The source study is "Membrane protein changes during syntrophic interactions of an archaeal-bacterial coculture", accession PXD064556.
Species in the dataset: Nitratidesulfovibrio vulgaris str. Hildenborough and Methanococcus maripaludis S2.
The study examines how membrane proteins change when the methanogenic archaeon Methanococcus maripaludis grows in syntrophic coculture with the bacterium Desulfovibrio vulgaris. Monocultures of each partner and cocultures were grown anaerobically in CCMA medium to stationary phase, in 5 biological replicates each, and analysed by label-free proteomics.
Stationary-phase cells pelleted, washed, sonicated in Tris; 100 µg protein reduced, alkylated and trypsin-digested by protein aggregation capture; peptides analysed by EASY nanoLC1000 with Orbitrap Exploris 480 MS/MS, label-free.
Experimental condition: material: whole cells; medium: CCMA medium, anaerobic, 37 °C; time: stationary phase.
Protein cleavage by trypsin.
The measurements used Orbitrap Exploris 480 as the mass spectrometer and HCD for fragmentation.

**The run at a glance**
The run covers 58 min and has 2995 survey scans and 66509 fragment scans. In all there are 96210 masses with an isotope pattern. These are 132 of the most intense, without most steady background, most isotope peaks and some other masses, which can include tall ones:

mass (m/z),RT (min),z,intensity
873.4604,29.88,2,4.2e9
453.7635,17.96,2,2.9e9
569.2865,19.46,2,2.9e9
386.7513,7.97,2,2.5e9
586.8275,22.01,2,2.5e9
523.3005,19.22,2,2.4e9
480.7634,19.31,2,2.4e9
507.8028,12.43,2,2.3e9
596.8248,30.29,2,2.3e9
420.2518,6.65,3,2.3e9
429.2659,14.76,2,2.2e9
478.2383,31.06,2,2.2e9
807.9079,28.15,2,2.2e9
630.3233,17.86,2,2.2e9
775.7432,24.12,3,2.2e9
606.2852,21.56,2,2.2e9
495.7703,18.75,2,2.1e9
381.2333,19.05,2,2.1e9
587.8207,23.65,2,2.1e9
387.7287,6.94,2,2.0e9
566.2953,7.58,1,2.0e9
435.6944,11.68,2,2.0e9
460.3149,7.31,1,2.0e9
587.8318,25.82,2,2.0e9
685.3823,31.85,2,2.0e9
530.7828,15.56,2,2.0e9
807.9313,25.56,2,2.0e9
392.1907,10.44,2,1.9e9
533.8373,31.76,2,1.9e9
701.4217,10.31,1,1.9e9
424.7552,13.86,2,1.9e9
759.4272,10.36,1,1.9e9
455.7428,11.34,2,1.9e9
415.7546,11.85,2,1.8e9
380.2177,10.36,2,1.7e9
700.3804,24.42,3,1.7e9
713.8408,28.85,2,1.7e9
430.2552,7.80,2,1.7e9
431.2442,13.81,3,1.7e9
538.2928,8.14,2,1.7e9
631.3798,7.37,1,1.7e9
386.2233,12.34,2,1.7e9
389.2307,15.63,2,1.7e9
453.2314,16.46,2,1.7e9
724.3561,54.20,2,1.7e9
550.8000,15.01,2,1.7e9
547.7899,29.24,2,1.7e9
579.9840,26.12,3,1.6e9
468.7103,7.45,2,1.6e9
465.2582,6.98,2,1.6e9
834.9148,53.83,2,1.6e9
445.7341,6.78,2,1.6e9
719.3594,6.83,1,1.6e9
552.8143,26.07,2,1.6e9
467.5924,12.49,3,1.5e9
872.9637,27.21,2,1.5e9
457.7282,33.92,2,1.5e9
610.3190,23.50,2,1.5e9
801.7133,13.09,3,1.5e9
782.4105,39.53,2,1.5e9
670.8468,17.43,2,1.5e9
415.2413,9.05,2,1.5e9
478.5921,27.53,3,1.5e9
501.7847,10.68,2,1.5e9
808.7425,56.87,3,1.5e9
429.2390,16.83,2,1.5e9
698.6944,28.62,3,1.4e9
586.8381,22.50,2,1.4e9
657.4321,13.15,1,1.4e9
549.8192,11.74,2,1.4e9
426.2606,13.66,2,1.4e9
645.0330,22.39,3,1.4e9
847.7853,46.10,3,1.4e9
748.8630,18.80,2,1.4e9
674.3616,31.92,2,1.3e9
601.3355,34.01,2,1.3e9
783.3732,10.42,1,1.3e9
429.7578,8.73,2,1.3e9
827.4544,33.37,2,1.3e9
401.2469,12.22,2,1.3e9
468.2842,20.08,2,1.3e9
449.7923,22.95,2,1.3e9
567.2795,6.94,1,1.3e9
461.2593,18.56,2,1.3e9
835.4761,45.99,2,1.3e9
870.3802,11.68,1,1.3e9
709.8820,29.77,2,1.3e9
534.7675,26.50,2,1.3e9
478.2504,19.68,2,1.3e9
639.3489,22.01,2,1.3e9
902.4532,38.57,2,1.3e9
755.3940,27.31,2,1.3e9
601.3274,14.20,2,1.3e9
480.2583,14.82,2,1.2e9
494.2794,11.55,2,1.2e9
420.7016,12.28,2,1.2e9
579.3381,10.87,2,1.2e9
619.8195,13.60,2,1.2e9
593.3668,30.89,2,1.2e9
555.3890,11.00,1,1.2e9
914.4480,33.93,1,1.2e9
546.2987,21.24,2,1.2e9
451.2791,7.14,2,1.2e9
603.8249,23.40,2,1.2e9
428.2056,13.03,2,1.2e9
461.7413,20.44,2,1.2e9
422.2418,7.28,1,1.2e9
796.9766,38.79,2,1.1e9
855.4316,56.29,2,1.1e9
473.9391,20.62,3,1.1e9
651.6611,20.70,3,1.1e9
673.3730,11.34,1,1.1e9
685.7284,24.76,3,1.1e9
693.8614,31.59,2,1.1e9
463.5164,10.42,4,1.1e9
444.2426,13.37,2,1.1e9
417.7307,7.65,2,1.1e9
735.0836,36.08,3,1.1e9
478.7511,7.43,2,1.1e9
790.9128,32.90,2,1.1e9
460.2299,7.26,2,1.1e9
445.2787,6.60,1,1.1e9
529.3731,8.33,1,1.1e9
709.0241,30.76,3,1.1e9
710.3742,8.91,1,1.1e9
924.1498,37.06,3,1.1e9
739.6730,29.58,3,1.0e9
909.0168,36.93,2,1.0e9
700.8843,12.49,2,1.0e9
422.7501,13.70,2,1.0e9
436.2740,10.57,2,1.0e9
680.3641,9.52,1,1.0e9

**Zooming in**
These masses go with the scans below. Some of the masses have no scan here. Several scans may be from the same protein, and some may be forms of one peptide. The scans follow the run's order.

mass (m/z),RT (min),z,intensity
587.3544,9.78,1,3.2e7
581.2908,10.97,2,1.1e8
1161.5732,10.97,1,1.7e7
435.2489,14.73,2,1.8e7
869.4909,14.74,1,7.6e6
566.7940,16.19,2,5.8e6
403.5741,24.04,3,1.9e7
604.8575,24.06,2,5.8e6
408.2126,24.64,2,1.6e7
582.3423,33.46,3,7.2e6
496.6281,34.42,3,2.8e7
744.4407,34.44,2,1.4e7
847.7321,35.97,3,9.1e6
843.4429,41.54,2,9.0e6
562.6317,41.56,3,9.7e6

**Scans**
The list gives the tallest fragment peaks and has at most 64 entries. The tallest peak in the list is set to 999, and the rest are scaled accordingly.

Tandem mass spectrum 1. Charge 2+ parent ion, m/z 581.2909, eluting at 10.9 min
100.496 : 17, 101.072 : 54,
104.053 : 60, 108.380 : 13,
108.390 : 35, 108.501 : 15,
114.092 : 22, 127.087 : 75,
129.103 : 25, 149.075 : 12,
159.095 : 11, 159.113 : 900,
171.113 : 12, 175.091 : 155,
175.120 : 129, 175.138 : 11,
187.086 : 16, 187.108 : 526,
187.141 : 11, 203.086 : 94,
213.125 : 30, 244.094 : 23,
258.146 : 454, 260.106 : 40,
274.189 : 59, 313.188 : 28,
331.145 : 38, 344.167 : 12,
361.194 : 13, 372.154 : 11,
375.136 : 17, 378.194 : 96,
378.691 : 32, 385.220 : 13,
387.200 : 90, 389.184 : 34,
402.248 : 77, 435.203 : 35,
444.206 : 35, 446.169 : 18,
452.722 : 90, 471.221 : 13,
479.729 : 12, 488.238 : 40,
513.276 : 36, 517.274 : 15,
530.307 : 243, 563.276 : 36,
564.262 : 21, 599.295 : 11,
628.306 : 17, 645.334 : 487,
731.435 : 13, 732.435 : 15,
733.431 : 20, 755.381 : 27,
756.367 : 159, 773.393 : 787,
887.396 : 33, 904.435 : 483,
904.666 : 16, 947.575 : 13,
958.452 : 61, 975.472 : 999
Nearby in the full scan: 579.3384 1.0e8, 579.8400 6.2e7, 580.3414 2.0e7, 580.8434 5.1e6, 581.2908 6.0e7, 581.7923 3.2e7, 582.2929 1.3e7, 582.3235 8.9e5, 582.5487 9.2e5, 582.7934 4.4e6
Peptide matches:
1. SVAMQDQQVR (confidence 0.99)
Protein: Methyl-accepting chemotaxis protein (DVU_2738, Q727W6, Nitratidesulfovibrio vulgaris)
Assignments: immonium Q at 101.072, immonium M at 104.053, a2 at 159.113, internal-VA at 171.113, internal-AM-CO at 175.091, y1 at 175.120, b2 at 187.108, internal-AM at 203.086, internal-QD at 244.094, b3 at 258.146, internal-MQ at 260.106, y2 at 274.189, internal-AMQ at 331.145, a4 at 361.194, internal-QDQ at 372.154, internal-MQD at 375.136, y6-H2O^2 at 378.194, y6-NH3^2 at 378.691, y3-NH3 at 385.220, y6^2 at 387.200, b4 at 389.184, y3 at 402.248, y7-NH3^2 at 444.206, internal-AMQD at 446.169, y7^2 at 452.722, internal-DQQV at 471.221, y8-NH3^2 at 479.729, y8^2 at 488.238, y4-NH3 at 513.276, y4 at 530.307, y5-NH3 at 628.306, y5 at 645.334, y6-H2O at 755.381, y6-NH3 at 756.367, y6 at 773.393, y7 at 904.435, y8-NH3 at 958.452, y8 at 975.472

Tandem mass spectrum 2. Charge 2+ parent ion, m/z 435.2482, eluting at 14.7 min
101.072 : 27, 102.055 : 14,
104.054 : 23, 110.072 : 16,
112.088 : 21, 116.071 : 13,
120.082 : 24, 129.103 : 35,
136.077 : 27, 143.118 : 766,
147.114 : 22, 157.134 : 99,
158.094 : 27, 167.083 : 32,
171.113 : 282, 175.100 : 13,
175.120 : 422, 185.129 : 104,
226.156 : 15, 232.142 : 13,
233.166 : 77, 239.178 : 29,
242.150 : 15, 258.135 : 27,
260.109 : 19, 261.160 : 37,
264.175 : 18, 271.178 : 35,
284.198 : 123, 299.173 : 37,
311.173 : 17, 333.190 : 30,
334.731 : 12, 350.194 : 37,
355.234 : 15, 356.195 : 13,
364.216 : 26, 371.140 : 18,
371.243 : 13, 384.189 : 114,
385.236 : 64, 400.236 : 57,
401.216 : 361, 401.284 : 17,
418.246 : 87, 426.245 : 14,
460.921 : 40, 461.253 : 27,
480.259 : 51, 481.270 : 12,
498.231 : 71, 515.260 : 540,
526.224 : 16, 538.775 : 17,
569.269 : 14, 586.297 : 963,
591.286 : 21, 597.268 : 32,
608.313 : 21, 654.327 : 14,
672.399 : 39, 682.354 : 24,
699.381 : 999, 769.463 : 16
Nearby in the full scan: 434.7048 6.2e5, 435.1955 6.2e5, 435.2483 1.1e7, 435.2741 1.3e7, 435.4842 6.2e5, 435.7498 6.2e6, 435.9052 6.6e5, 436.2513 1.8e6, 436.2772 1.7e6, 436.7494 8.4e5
Peptide matches:
1. GILANPER (confidence 0.99)
Protein: Putative arsenical pump-driving ATPase (arsA, Q6M0V5, Methanococcus maripaludis)
Assignments: immonium E at 102.055, immonium R-NH3 at 112.088, a2 at 143.118, internal-LA-CO at 157.134, y1-NH3 at 158.094, b2 at 171.113, y1 at 175.120, internal-LA at 185.129, y4^2 at 258.135, b3 at 284.198, internal-LAN at 299.173, y6^2 at 350.194, b4 at 355.234, y3-NH3 at 384.189, y3 at 401.216, prec-H2O^2 at 426.245, y4-NH3 at 498.231, y4 at 515.260, y5-NH3 at 569.269, y5 at 586.297, y6-NH3 at 682.354, y6 at 699.381

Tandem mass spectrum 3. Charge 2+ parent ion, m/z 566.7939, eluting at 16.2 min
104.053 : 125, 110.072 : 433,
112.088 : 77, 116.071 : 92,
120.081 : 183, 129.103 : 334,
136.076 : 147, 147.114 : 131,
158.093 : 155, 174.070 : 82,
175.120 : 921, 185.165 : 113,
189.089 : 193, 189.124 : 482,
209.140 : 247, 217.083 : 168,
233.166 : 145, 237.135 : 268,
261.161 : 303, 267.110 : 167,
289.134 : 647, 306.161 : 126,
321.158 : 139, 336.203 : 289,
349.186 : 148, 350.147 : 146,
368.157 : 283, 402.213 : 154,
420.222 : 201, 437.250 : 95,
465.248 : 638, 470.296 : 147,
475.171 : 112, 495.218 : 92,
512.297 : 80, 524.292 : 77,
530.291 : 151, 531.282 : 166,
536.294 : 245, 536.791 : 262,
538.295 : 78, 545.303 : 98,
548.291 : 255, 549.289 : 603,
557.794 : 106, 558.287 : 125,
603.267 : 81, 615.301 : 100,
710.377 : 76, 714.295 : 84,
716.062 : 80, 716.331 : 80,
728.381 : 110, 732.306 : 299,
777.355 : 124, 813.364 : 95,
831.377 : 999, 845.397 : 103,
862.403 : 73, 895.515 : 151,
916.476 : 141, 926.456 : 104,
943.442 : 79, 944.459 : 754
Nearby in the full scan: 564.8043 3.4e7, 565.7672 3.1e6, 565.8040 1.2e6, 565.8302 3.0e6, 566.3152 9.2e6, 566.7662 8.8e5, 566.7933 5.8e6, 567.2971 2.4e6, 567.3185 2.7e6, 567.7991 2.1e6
Peptide matches:
1. SEEEKEVIVA (confidence 0.50)
2. SEEKEEVIVA (confidence 0.35)
Another sequence also explains some of the peaks.
Protein: Putative arsenical pump-driving ATPase (arsA, Q6M0V5, Methanococcus maripaludis), if the peptide is right
Assignments for the leading candidate: a2 at 189.089, y2 at 189.124, b2 at 217.083, internal-KEVI at 470.296, b4 at 475.171, prec-H2O^2 at 557.794, prec-NH3^2 at 558.287, b5 at 603.267, b6-H2O at 714.295, b6 at 732.306, b7-H2O at 813.364, b7 at 831.377, b8-H2O at 926.456, b8 at 944.459

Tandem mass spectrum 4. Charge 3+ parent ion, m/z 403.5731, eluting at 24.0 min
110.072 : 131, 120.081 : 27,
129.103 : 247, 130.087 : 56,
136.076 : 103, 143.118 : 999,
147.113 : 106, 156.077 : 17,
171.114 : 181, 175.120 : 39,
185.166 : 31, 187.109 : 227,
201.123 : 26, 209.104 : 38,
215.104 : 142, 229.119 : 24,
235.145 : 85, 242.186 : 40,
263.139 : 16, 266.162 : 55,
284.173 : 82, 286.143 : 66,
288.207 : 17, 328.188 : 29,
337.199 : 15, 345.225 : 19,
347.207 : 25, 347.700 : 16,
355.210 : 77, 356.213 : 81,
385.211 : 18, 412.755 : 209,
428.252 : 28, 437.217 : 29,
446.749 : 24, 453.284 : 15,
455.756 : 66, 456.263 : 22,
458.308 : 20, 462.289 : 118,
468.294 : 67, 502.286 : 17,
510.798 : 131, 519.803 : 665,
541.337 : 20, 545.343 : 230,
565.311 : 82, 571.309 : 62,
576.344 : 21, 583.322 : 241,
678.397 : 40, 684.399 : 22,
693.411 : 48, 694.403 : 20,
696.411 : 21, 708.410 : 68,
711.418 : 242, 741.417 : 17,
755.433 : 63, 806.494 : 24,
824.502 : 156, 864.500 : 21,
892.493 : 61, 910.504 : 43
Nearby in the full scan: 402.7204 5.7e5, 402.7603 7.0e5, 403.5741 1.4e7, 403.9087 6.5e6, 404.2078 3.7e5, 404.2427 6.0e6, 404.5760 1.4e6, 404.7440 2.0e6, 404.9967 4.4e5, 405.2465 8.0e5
Peptide matches:
1. GLDVLKDIAHK (confidence 0.99)
Protein: Putative arsenical pump-driving ATPase (arsA, Q6M0V5, Methanococcus maripaludis)
Assignments: immonium H at 110.072, y1-H2O at 129.103, y1-NH3 at 130.087, a2 at 143.118, y1 at 147.113, b2 at 171.114, internal-DV-CO at 187.109, internal-LD-CO at 201.123, internal-AH at 209.104, internal-DV at 215.104, internal-LD at 229.119, internal-LK at 242.186, y2-H2O at 266.162, y2 at 284.173, b3 at 286.143, internal-LDV at 328.188, y3-H2O at 337.199, y6-H2O^2 at 347.207, y6-NH3^2 at 347.700, y3 at 355.210, y6^2 at 356.213, b4 at 385.211, y7^2 at 412.755, internal-KDIA at 428.252, internal-DIAH at 437.217, y8-H2O^2 at 453.284, y8^2 at 462.289, y4 at 468.294, y9-H2O^2 at 510.798, y9^2 at 519.803, y5-H2O at 565.311, y10^2 at 576.344, y5 at 583.322, y6-H2O at 693.411, y6 at 711.418, b7 at 741.417, y7-H2O at 806.494, y7 at 824.502

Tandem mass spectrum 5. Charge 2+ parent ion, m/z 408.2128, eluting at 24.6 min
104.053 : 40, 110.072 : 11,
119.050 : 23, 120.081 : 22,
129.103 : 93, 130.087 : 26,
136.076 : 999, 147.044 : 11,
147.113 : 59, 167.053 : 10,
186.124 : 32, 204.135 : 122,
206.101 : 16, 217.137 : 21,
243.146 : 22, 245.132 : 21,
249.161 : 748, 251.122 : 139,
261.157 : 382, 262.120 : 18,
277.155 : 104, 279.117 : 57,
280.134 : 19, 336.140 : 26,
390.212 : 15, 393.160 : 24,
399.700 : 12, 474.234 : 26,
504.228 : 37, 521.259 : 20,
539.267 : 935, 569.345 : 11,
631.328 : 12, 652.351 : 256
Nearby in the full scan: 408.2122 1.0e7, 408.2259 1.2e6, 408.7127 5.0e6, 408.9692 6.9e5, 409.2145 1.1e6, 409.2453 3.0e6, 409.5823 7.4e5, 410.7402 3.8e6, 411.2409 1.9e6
Peptide matches:
1. YIMFGGK (confidence 0.99)
Protein: Putative arsenical pump-driving ATPase (arsA, Q6M0V5, Methanococcus maripaludis)
Assignments: immonium M at 104.053, immonium F at 120.081, y1-H2O at 129.103, y1-NH3 at 130.087, immonium Y at 136.076, y1 at 147.113, y2-H2O at 186.124, y2 at 204.135, internal-IM-CO at 217.137, y3-H2O at 243.146, internal-IM at 245.132, a2 at 249.161, internal-MF-CO at 251.122, y3 at 261.157, internal-FGG at 262.120, b2 at 277.155, internal-MF at 279.117, internal-MFG at 336.140, y4-H2O at 390.212, internal-MFGG at 393.160, prec-NH3^2 at 399.700, y5 at 539.267, y6 at 652.351

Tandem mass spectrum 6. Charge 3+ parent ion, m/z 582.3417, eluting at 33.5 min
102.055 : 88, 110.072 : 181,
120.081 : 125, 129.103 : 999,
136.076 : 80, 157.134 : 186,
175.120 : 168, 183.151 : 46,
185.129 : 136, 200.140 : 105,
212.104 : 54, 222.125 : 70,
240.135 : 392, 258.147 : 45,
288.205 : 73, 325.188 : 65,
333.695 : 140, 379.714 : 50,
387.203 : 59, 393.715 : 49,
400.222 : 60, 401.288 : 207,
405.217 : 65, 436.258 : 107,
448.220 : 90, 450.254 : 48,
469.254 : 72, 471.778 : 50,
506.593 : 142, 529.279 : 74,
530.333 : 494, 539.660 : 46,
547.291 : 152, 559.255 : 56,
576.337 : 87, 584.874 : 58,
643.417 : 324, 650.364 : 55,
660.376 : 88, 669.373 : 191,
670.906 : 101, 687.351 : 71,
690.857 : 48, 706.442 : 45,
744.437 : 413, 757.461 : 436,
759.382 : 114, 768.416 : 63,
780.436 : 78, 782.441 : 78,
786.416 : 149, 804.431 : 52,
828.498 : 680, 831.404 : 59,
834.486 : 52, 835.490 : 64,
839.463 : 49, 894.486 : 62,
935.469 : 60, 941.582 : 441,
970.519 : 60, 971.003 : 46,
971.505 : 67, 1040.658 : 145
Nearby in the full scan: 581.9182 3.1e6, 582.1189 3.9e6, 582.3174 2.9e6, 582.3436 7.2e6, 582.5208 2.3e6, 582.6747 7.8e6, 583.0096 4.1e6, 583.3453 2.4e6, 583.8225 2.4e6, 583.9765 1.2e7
Peptide matches:
1. EKFGDKVIANLELLR (confidence 0.99)
Protein: Putative arsenical pump-driving ATPase (arsA, Q6M0V5, Methanococcus maripaludis)
Assignments: a1 at 102.055, immonium F at 120.081, internal-IA-CO at 157.134, y1 at 175.120, internal-IA at 185.129, b2-H2O at 240.135, b2 at 258.147, y2 at 288.205, b3-H2O at 387.203, b7-H2O^2 at 393.715, internal-GDKV at 400.222, y3 at 401.288, b3 at 405.217, internal-KFGD at 448.220, b8-H2O^2 at 450.254, y4 at 530.333, b5-H2O at 559.255, prec-H2O^3 at 576.337, y10^2 at 584.874, y5 at 643.417, y12^2 at 670.906, b6-H2O at 687.351, y13^2 at 744.437, y6 at 757.461, b7-H2O at 786.416, b7 at 804.431, y7 at 828.498, y8 at 941.582, y9 at 1040.658

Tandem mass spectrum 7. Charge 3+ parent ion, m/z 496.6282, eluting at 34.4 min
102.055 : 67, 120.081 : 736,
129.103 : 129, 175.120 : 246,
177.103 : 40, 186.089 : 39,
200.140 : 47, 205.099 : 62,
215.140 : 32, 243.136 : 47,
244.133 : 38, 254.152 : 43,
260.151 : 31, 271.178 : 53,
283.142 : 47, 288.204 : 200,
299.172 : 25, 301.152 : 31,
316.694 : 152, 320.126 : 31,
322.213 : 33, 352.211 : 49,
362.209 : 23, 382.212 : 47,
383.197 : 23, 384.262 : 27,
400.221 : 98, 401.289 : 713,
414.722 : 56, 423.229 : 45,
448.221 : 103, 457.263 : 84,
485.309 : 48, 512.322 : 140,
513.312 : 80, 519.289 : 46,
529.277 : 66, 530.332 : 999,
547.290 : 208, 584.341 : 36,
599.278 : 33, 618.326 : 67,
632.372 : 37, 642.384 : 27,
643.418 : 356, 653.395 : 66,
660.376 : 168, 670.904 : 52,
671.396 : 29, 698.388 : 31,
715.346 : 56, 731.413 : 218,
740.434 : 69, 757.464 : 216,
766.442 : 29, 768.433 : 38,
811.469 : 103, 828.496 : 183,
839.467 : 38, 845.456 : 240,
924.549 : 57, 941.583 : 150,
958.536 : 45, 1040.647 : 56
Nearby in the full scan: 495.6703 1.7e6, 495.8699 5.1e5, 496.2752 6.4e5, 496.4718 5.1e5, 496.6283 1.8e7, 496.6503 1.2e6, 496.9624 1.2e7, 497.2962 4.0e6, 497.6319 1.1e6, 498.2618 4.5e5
Relative to scan 6, the neutral mass is about 257.14 Da lighter. The peaks in common include scan 6's y3, y4, y5, y6, y7, y8, y9 and y12^2. Moved by the same mass: scan 6's b7 to 547.290 (b5 here).
Peptide matches:
1. FGDKVIANLELLR (confidence 0.99)
Protein: Putative arsenical pump-driving ATPase (arsA, Q6M0V5, Methanococcus maripaludis)
Assignments: immonium E at 102.055, immonium F at 120.081, y1 at 175.120, a2 at 177.103, internal-AN at 186.089, b2 at 205.099, internal-LE-CO at 215.140, internal-LE at 243.136, internal-DK at 244.133, y2-NH3 at 271.178, y2 at 288.204, internal-IAN at 299.172, internal-GDK at 301.152, b3 at 320.126, y5^2 at 322.213, y3-NH3 at 384.262, internal-GDKV at 400.221, y3 at 401.289, b8-NH3^2 at 414.722, b8^2 at 423.229, b4 at 448.221, y4-H2O at 512.322, y4-NH3 at 513.312, b5-H2O at 529.277, y4 at 530.332, b5 at 547.290, y11^2 at 642.384, y5 at 643.418, b6 at 660.376, y12^2 at 670.904, b7 at 731.413, y6-NH3 at 740.434, y6 at 757.464, y7-NH3 at 811.469, y7 at 828.496, b8 at 845.456, y8-NH3 at 924.549, y8 at 941.583, b9 at 958.536, y9 at 1040.647

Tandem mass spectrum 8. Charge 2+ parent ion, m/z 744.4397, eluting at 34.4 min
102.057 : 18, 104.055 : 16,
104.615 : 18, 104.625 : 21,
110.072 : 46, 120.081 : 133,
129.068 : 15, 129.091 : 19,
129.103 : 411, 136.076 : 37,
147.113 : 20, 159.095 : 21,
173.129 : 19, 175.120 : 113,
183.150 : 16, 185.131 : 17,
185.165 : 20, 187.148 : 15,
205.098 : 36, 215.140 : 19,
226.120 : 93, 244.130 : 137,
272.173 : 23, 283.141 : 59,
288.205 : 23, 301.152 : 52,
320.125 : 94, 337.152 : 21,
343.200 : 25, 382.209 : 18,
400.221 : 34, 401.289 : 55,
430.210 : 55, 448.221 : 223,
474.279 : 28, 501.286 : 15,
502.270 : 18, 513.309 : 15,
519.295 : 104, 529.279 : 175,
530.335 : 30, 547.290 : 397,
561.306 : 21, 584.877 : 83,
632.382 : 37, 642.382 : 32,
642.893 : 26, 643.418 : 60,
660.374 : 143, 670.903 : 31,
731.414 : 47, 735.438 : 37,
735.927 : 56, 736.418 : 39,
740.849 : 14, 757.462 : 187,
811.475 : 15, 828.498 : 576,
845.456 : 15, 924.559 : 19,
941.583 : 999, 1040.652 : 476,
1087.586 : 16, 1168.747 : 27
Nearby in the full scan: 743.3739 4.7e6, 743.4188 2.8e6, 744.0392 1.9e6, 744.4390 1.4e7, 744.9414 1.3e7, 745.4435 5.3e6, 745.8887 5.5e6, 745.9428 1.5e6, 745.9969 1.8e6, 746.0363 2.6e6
Same neutral mass as scan 7, in a different charge state and at about the same time. The peaks in common include scan 7's y3, y4, y5, y6, y7, y8, y9 and y12^2.
Peptide matches:
1. FGDKVIANLELLR (confidence 0.99)
Protein: Putative arsenical pump-driving ATPase (arsA, Q6M0V5, Methanococcus maripaludis)
Assignments: immonium E at 102.057, immonium F at 120.081, y1 at 175.120, internal-IA at 185.131, b2 at 205.098, internal-DK at 244.130, y2 at 288.205, internal-GDK at 301.152, b3 at 320.125, internal-DKV at 343.200, internal-GDKV at 400.221, y3 at 401.289, b4-H2O at 430.210, b4 at 448.221, y4-NH3 at 513.309, a5 at 519.295, b5-H2O at 529.279, y4 at 530.335, b5 at 547.290, y10^2 at 584.877, a6 at 632.382, y5 at 643.418, b6 at 660.374, y12^2 at 670.903, b7 at 731.414, prec-H2O^2 at 735.438, prec-NH3^2 at 735.927, y6 at 757.462, y7-NH3 at 811.475, y7 at 828.498, b8 at 845.456, y8-NH3 at 924.559, y8 at 941.583, y9 at 1040.652, b10 at 1087.586, y10 at 1168.747

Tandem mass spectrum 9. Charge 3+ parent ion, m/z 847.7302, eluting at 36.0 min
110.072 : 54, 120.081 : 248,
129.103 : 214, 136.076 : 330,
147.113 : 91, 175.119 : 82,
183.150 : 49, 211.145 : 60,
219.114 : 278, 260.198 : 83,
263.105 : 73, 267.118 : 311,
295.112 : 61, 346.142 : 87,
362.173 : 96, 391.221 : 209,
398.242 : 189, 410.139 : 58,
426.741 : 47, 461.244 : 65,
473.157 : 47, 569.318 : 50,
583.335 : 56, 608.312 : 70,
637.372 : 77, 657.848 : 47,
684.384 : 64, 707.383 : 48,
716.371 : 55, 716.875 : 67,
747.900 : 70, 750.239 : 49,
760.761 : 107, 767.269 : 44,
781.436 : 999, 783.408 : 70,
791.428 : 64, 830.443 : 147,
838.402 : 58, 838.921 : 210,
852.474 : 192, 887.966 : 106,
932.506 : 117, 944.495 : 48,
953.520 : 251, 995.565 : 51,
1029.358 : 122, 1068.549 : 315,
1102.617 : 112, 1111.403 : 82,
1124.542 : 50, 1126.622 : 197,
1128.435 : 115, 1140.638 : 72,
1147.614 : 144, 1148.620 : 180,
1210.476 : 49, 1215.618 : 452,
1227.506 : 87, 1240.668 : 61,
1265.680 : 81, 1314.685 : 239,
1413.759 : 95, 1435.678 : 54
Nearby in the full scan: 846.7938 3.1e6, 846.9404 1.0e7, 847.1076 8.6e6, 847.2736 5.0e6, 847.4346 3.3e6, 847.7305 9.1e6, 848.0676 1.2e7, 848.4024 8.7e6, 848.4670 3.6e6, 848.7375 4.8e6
Peptide matches:
1. YMDNNEFDVVVFDTAPTGHTLR (confidence 0.99)
Protein: Putative arsenical pump-driving ATPase (arsA, Q6M0V5, Methanococcus maripaludis)
Assignments: immonium H at 110.072, immonium F at 120.081, immonium Y at 136.076, y1 at 175.119, internal-FD at 263.105, a2 at 267.118, b2 at 295.112, internal-FDV at 362.173, y7^2 at 391.221, b3 at 410.139, y8^2 at 426.741, internal-FDVV at 461.244, y5 at 583.335, y11^2 at 608.312, y12^2 at 657.848, y6 at 684.384, y13^2 at 707.383, b6-NH3 at 750.239, b6 at 767.269, y7 at 781.436, y8 at 852.474, y16^2 at 887.966, y9 at 953.520, b8 at 1029.358, y10 at 1068.549, b9-NH3 at 1111.403, b9 at 1128.435, b10-NH3 at 1210.476, y11 at 1215.618, b10 at 1227.506, y12 at 1314.685, y13 at 1413.759

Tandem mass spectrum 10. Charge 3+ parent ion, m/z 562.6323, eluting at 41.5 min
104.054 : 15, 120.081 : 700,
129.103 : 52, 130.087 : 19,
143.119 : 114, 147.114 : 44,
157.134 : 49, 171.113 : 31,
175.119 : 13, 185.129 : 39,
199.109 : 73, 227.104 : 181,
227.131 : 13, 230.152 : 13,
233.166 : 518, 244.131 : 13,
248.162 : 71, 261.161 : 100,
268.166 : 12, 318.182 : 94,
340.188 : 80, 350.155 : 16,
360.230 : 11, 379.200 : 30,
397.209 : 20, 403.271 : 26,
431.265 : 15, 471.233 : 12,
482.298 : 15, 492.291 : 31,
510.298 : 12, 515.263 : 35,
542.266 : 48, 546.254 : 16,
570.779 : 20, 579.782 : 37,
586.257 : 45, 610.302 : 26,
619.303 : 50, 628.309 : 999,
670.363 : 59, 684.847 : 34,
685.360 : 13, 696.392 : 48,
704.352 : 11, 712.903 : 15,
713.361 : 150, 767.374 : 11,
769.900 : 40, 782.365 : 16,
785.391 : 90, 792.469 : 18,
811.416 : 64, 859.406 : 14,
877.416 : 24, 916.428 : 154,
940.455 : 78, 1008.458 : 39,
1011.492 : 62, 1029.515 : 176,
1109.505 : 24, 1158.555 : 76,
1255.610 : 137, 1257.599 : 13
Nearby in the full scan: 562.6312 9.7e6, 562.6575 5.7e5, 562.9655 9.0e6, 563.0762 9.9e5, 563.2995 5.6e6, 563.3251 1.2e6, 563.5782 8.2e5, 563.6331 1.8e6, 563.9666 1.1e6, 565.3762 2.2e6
Peptide matches:
1. FLGLPELMDKYMTK (confidence 0.50)
2. FLGLPEIMDKYMTK (confidence 0.50)
Mass alone cannot separate the I and L versions.
Protein: Putative arsenical pump-driving ATPase (arsA, Q6M0V5, Methanococcus maripaludis)
Assignments for the leading candidate: immonium M at 104.054, immonium F at 120.081, y1-H2O at 129.103, y1-NH3 at 130.087, internal-LG-CO at 143.119, y1 at 147.114, internal-LG at 171.113, internal-PE-CO at 199.109, internal-PE at 227.104, y2-H2O at 230.152, a2 at 233.166, internal-DK at 244.131, y2 at 248.162, b2 at 261.161, internal-GLP at 268.166, b3 at 318.182, internal-LPE at 340.188, y3 at 379.200, internal-GLPE at 397.209, a4 at 403.271, b4 at 431.265, y8^2 at 515.263, y4 at 542.266, y9-H2O^2 at 570.779, y9^2 at 579.782, internal-PELMD at 586.257, y10-H2O^2 at 619.303, y10^2 at 628.309, y5 at 670.363, y11^2 at 684.847, y12-H2O^2 at 704.352, y12^2 at 713.361, y6-H2O at 767.374, y13^2 at 769.900, y6 at 785.391, y7 at 916.428, y8 at 1029.515, y9 at 1158.555, y10 at 1255.610

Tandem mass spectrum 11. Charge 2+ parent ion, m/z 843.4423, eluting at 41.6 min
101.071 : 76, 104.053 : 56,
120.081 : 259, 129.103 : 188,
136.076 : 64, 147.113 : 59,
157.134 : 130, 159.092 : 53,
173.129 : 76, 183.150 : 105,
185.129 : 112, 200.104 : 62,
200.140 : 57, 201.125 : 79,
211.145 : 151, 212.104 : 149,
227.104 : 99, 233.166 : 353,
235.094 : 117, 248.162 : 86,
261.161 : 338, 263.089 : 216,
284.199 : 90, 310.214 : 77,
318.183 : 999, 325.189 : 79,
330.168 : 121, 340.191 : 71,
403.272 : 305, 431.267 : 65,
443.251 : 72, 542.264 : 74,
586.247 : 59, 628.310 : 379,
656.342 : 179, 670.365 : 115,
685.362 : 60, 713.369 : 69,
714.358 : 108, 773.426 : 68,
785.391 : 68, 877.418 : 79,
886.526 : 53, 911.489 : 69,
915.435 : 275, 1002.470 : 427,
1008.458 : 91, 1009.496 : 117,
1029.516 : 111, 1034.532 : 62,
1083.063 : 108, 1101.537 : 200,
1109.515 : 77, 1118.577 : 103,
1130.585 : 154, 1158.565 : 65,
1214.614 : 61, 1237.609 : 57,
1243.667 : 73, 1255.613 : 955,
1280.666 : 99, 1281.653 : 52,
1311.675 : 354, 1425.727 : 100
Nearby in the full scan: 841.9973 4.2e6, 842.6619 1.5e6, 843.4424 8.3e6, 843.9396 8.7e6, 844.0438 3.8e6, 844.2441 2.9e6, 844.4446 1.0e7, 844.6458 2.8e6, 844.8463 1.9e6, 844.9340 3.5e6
Peptide matches:
1. FLGLPELMDKYMTK (confidence 0.50)
2. FLGLPEIMDKYMTK (confidence 0.50)
Mass alone cannot separate the I and L versions.
Protein: Putative arsenical pump-driving ATPase (arsA, Q6M0V5, Methanococcus maripaludis)
Assignments for the leading candidate: immonium M at 104.053, immonium F at 120.081, y1-H2O at 129.103, immonium Y at 136.076, y1 at 147.113, internal-LP-CO at 183.150, internal-LP at 211.145, internal-PE at 227.104, a2 at 233.166, y2 at 248.162, b2 at 261.161, internal-LGL at 284.199, b3 at 318.183, internal-LPE at 340.191, a4 at 403.272, b4 at 431.267, y4 at 542.264, y10^2 at 628.310, y5 at 670.365, y12^2 at 713.369, y6 at 785.391, y8 at 1029.516, y9 at 1158.565, y10-H2O at 1237.609, y10 at 1255.613, y12 at 1425.727
Probably co-isolated: MMLPLVSPWEEAQR, charge 2, m/z 843.93; its peaks: b2 at 263.089, y7 at 915.435, y8 at 1002.470, y9 at 1101.537, y11 at 1311.675

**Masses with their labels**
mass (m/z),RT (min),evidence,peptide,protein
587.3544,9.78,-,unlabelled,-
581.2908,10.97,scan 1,SVAMQDQQVR,Methyl-accepting chemotaxis protein (Q727W6)
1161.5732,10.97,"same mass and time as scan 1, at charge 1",SVAMQDQQVR,Methyl-accepting chemotaxis protein (Q727W6)
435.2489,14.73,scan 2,GILANPER,arsA
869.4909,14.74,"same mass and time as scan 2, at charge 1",GILANPER,arsA
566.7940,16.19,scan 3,SEEEKEVIVA (uncertain),"arsA, if the peptide is right"
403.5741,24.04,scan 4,GLDVLKDIAHK,arsA
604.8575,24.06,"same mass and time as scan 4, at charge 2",GLDVLKDIAHK,arsA
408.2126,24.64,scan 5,YIMFGGK,arsA
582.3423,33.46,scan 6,EKFGDKVIANLELLR,arsA
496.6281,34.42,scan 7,FGDKVIANLELLR,arsA
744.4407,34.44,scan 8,FGDKVIANLELLR,arsA
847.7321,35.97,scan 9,YMDNNEFDVVVFDTAPTGHTLR,arsA
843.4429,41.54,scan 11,FLGLPELMDKYMTK (I or L uncertain),arsA
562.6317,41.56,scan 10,FLGLPELMDKYMTK (I or L uncertain),arsA

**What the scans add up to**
- Scans 2, 4, 5, 6, 7, 8, 9, 10 and 11: 7 peptides of Putative arsenical pump-driving ATPase (arsA, Q6M0V5, Methanococcus maripaludis). These scans cover residues 26-32, 144-179, 228-235, 300-314 and 319-329 of its 345 residues. Scan 3 may belong here too.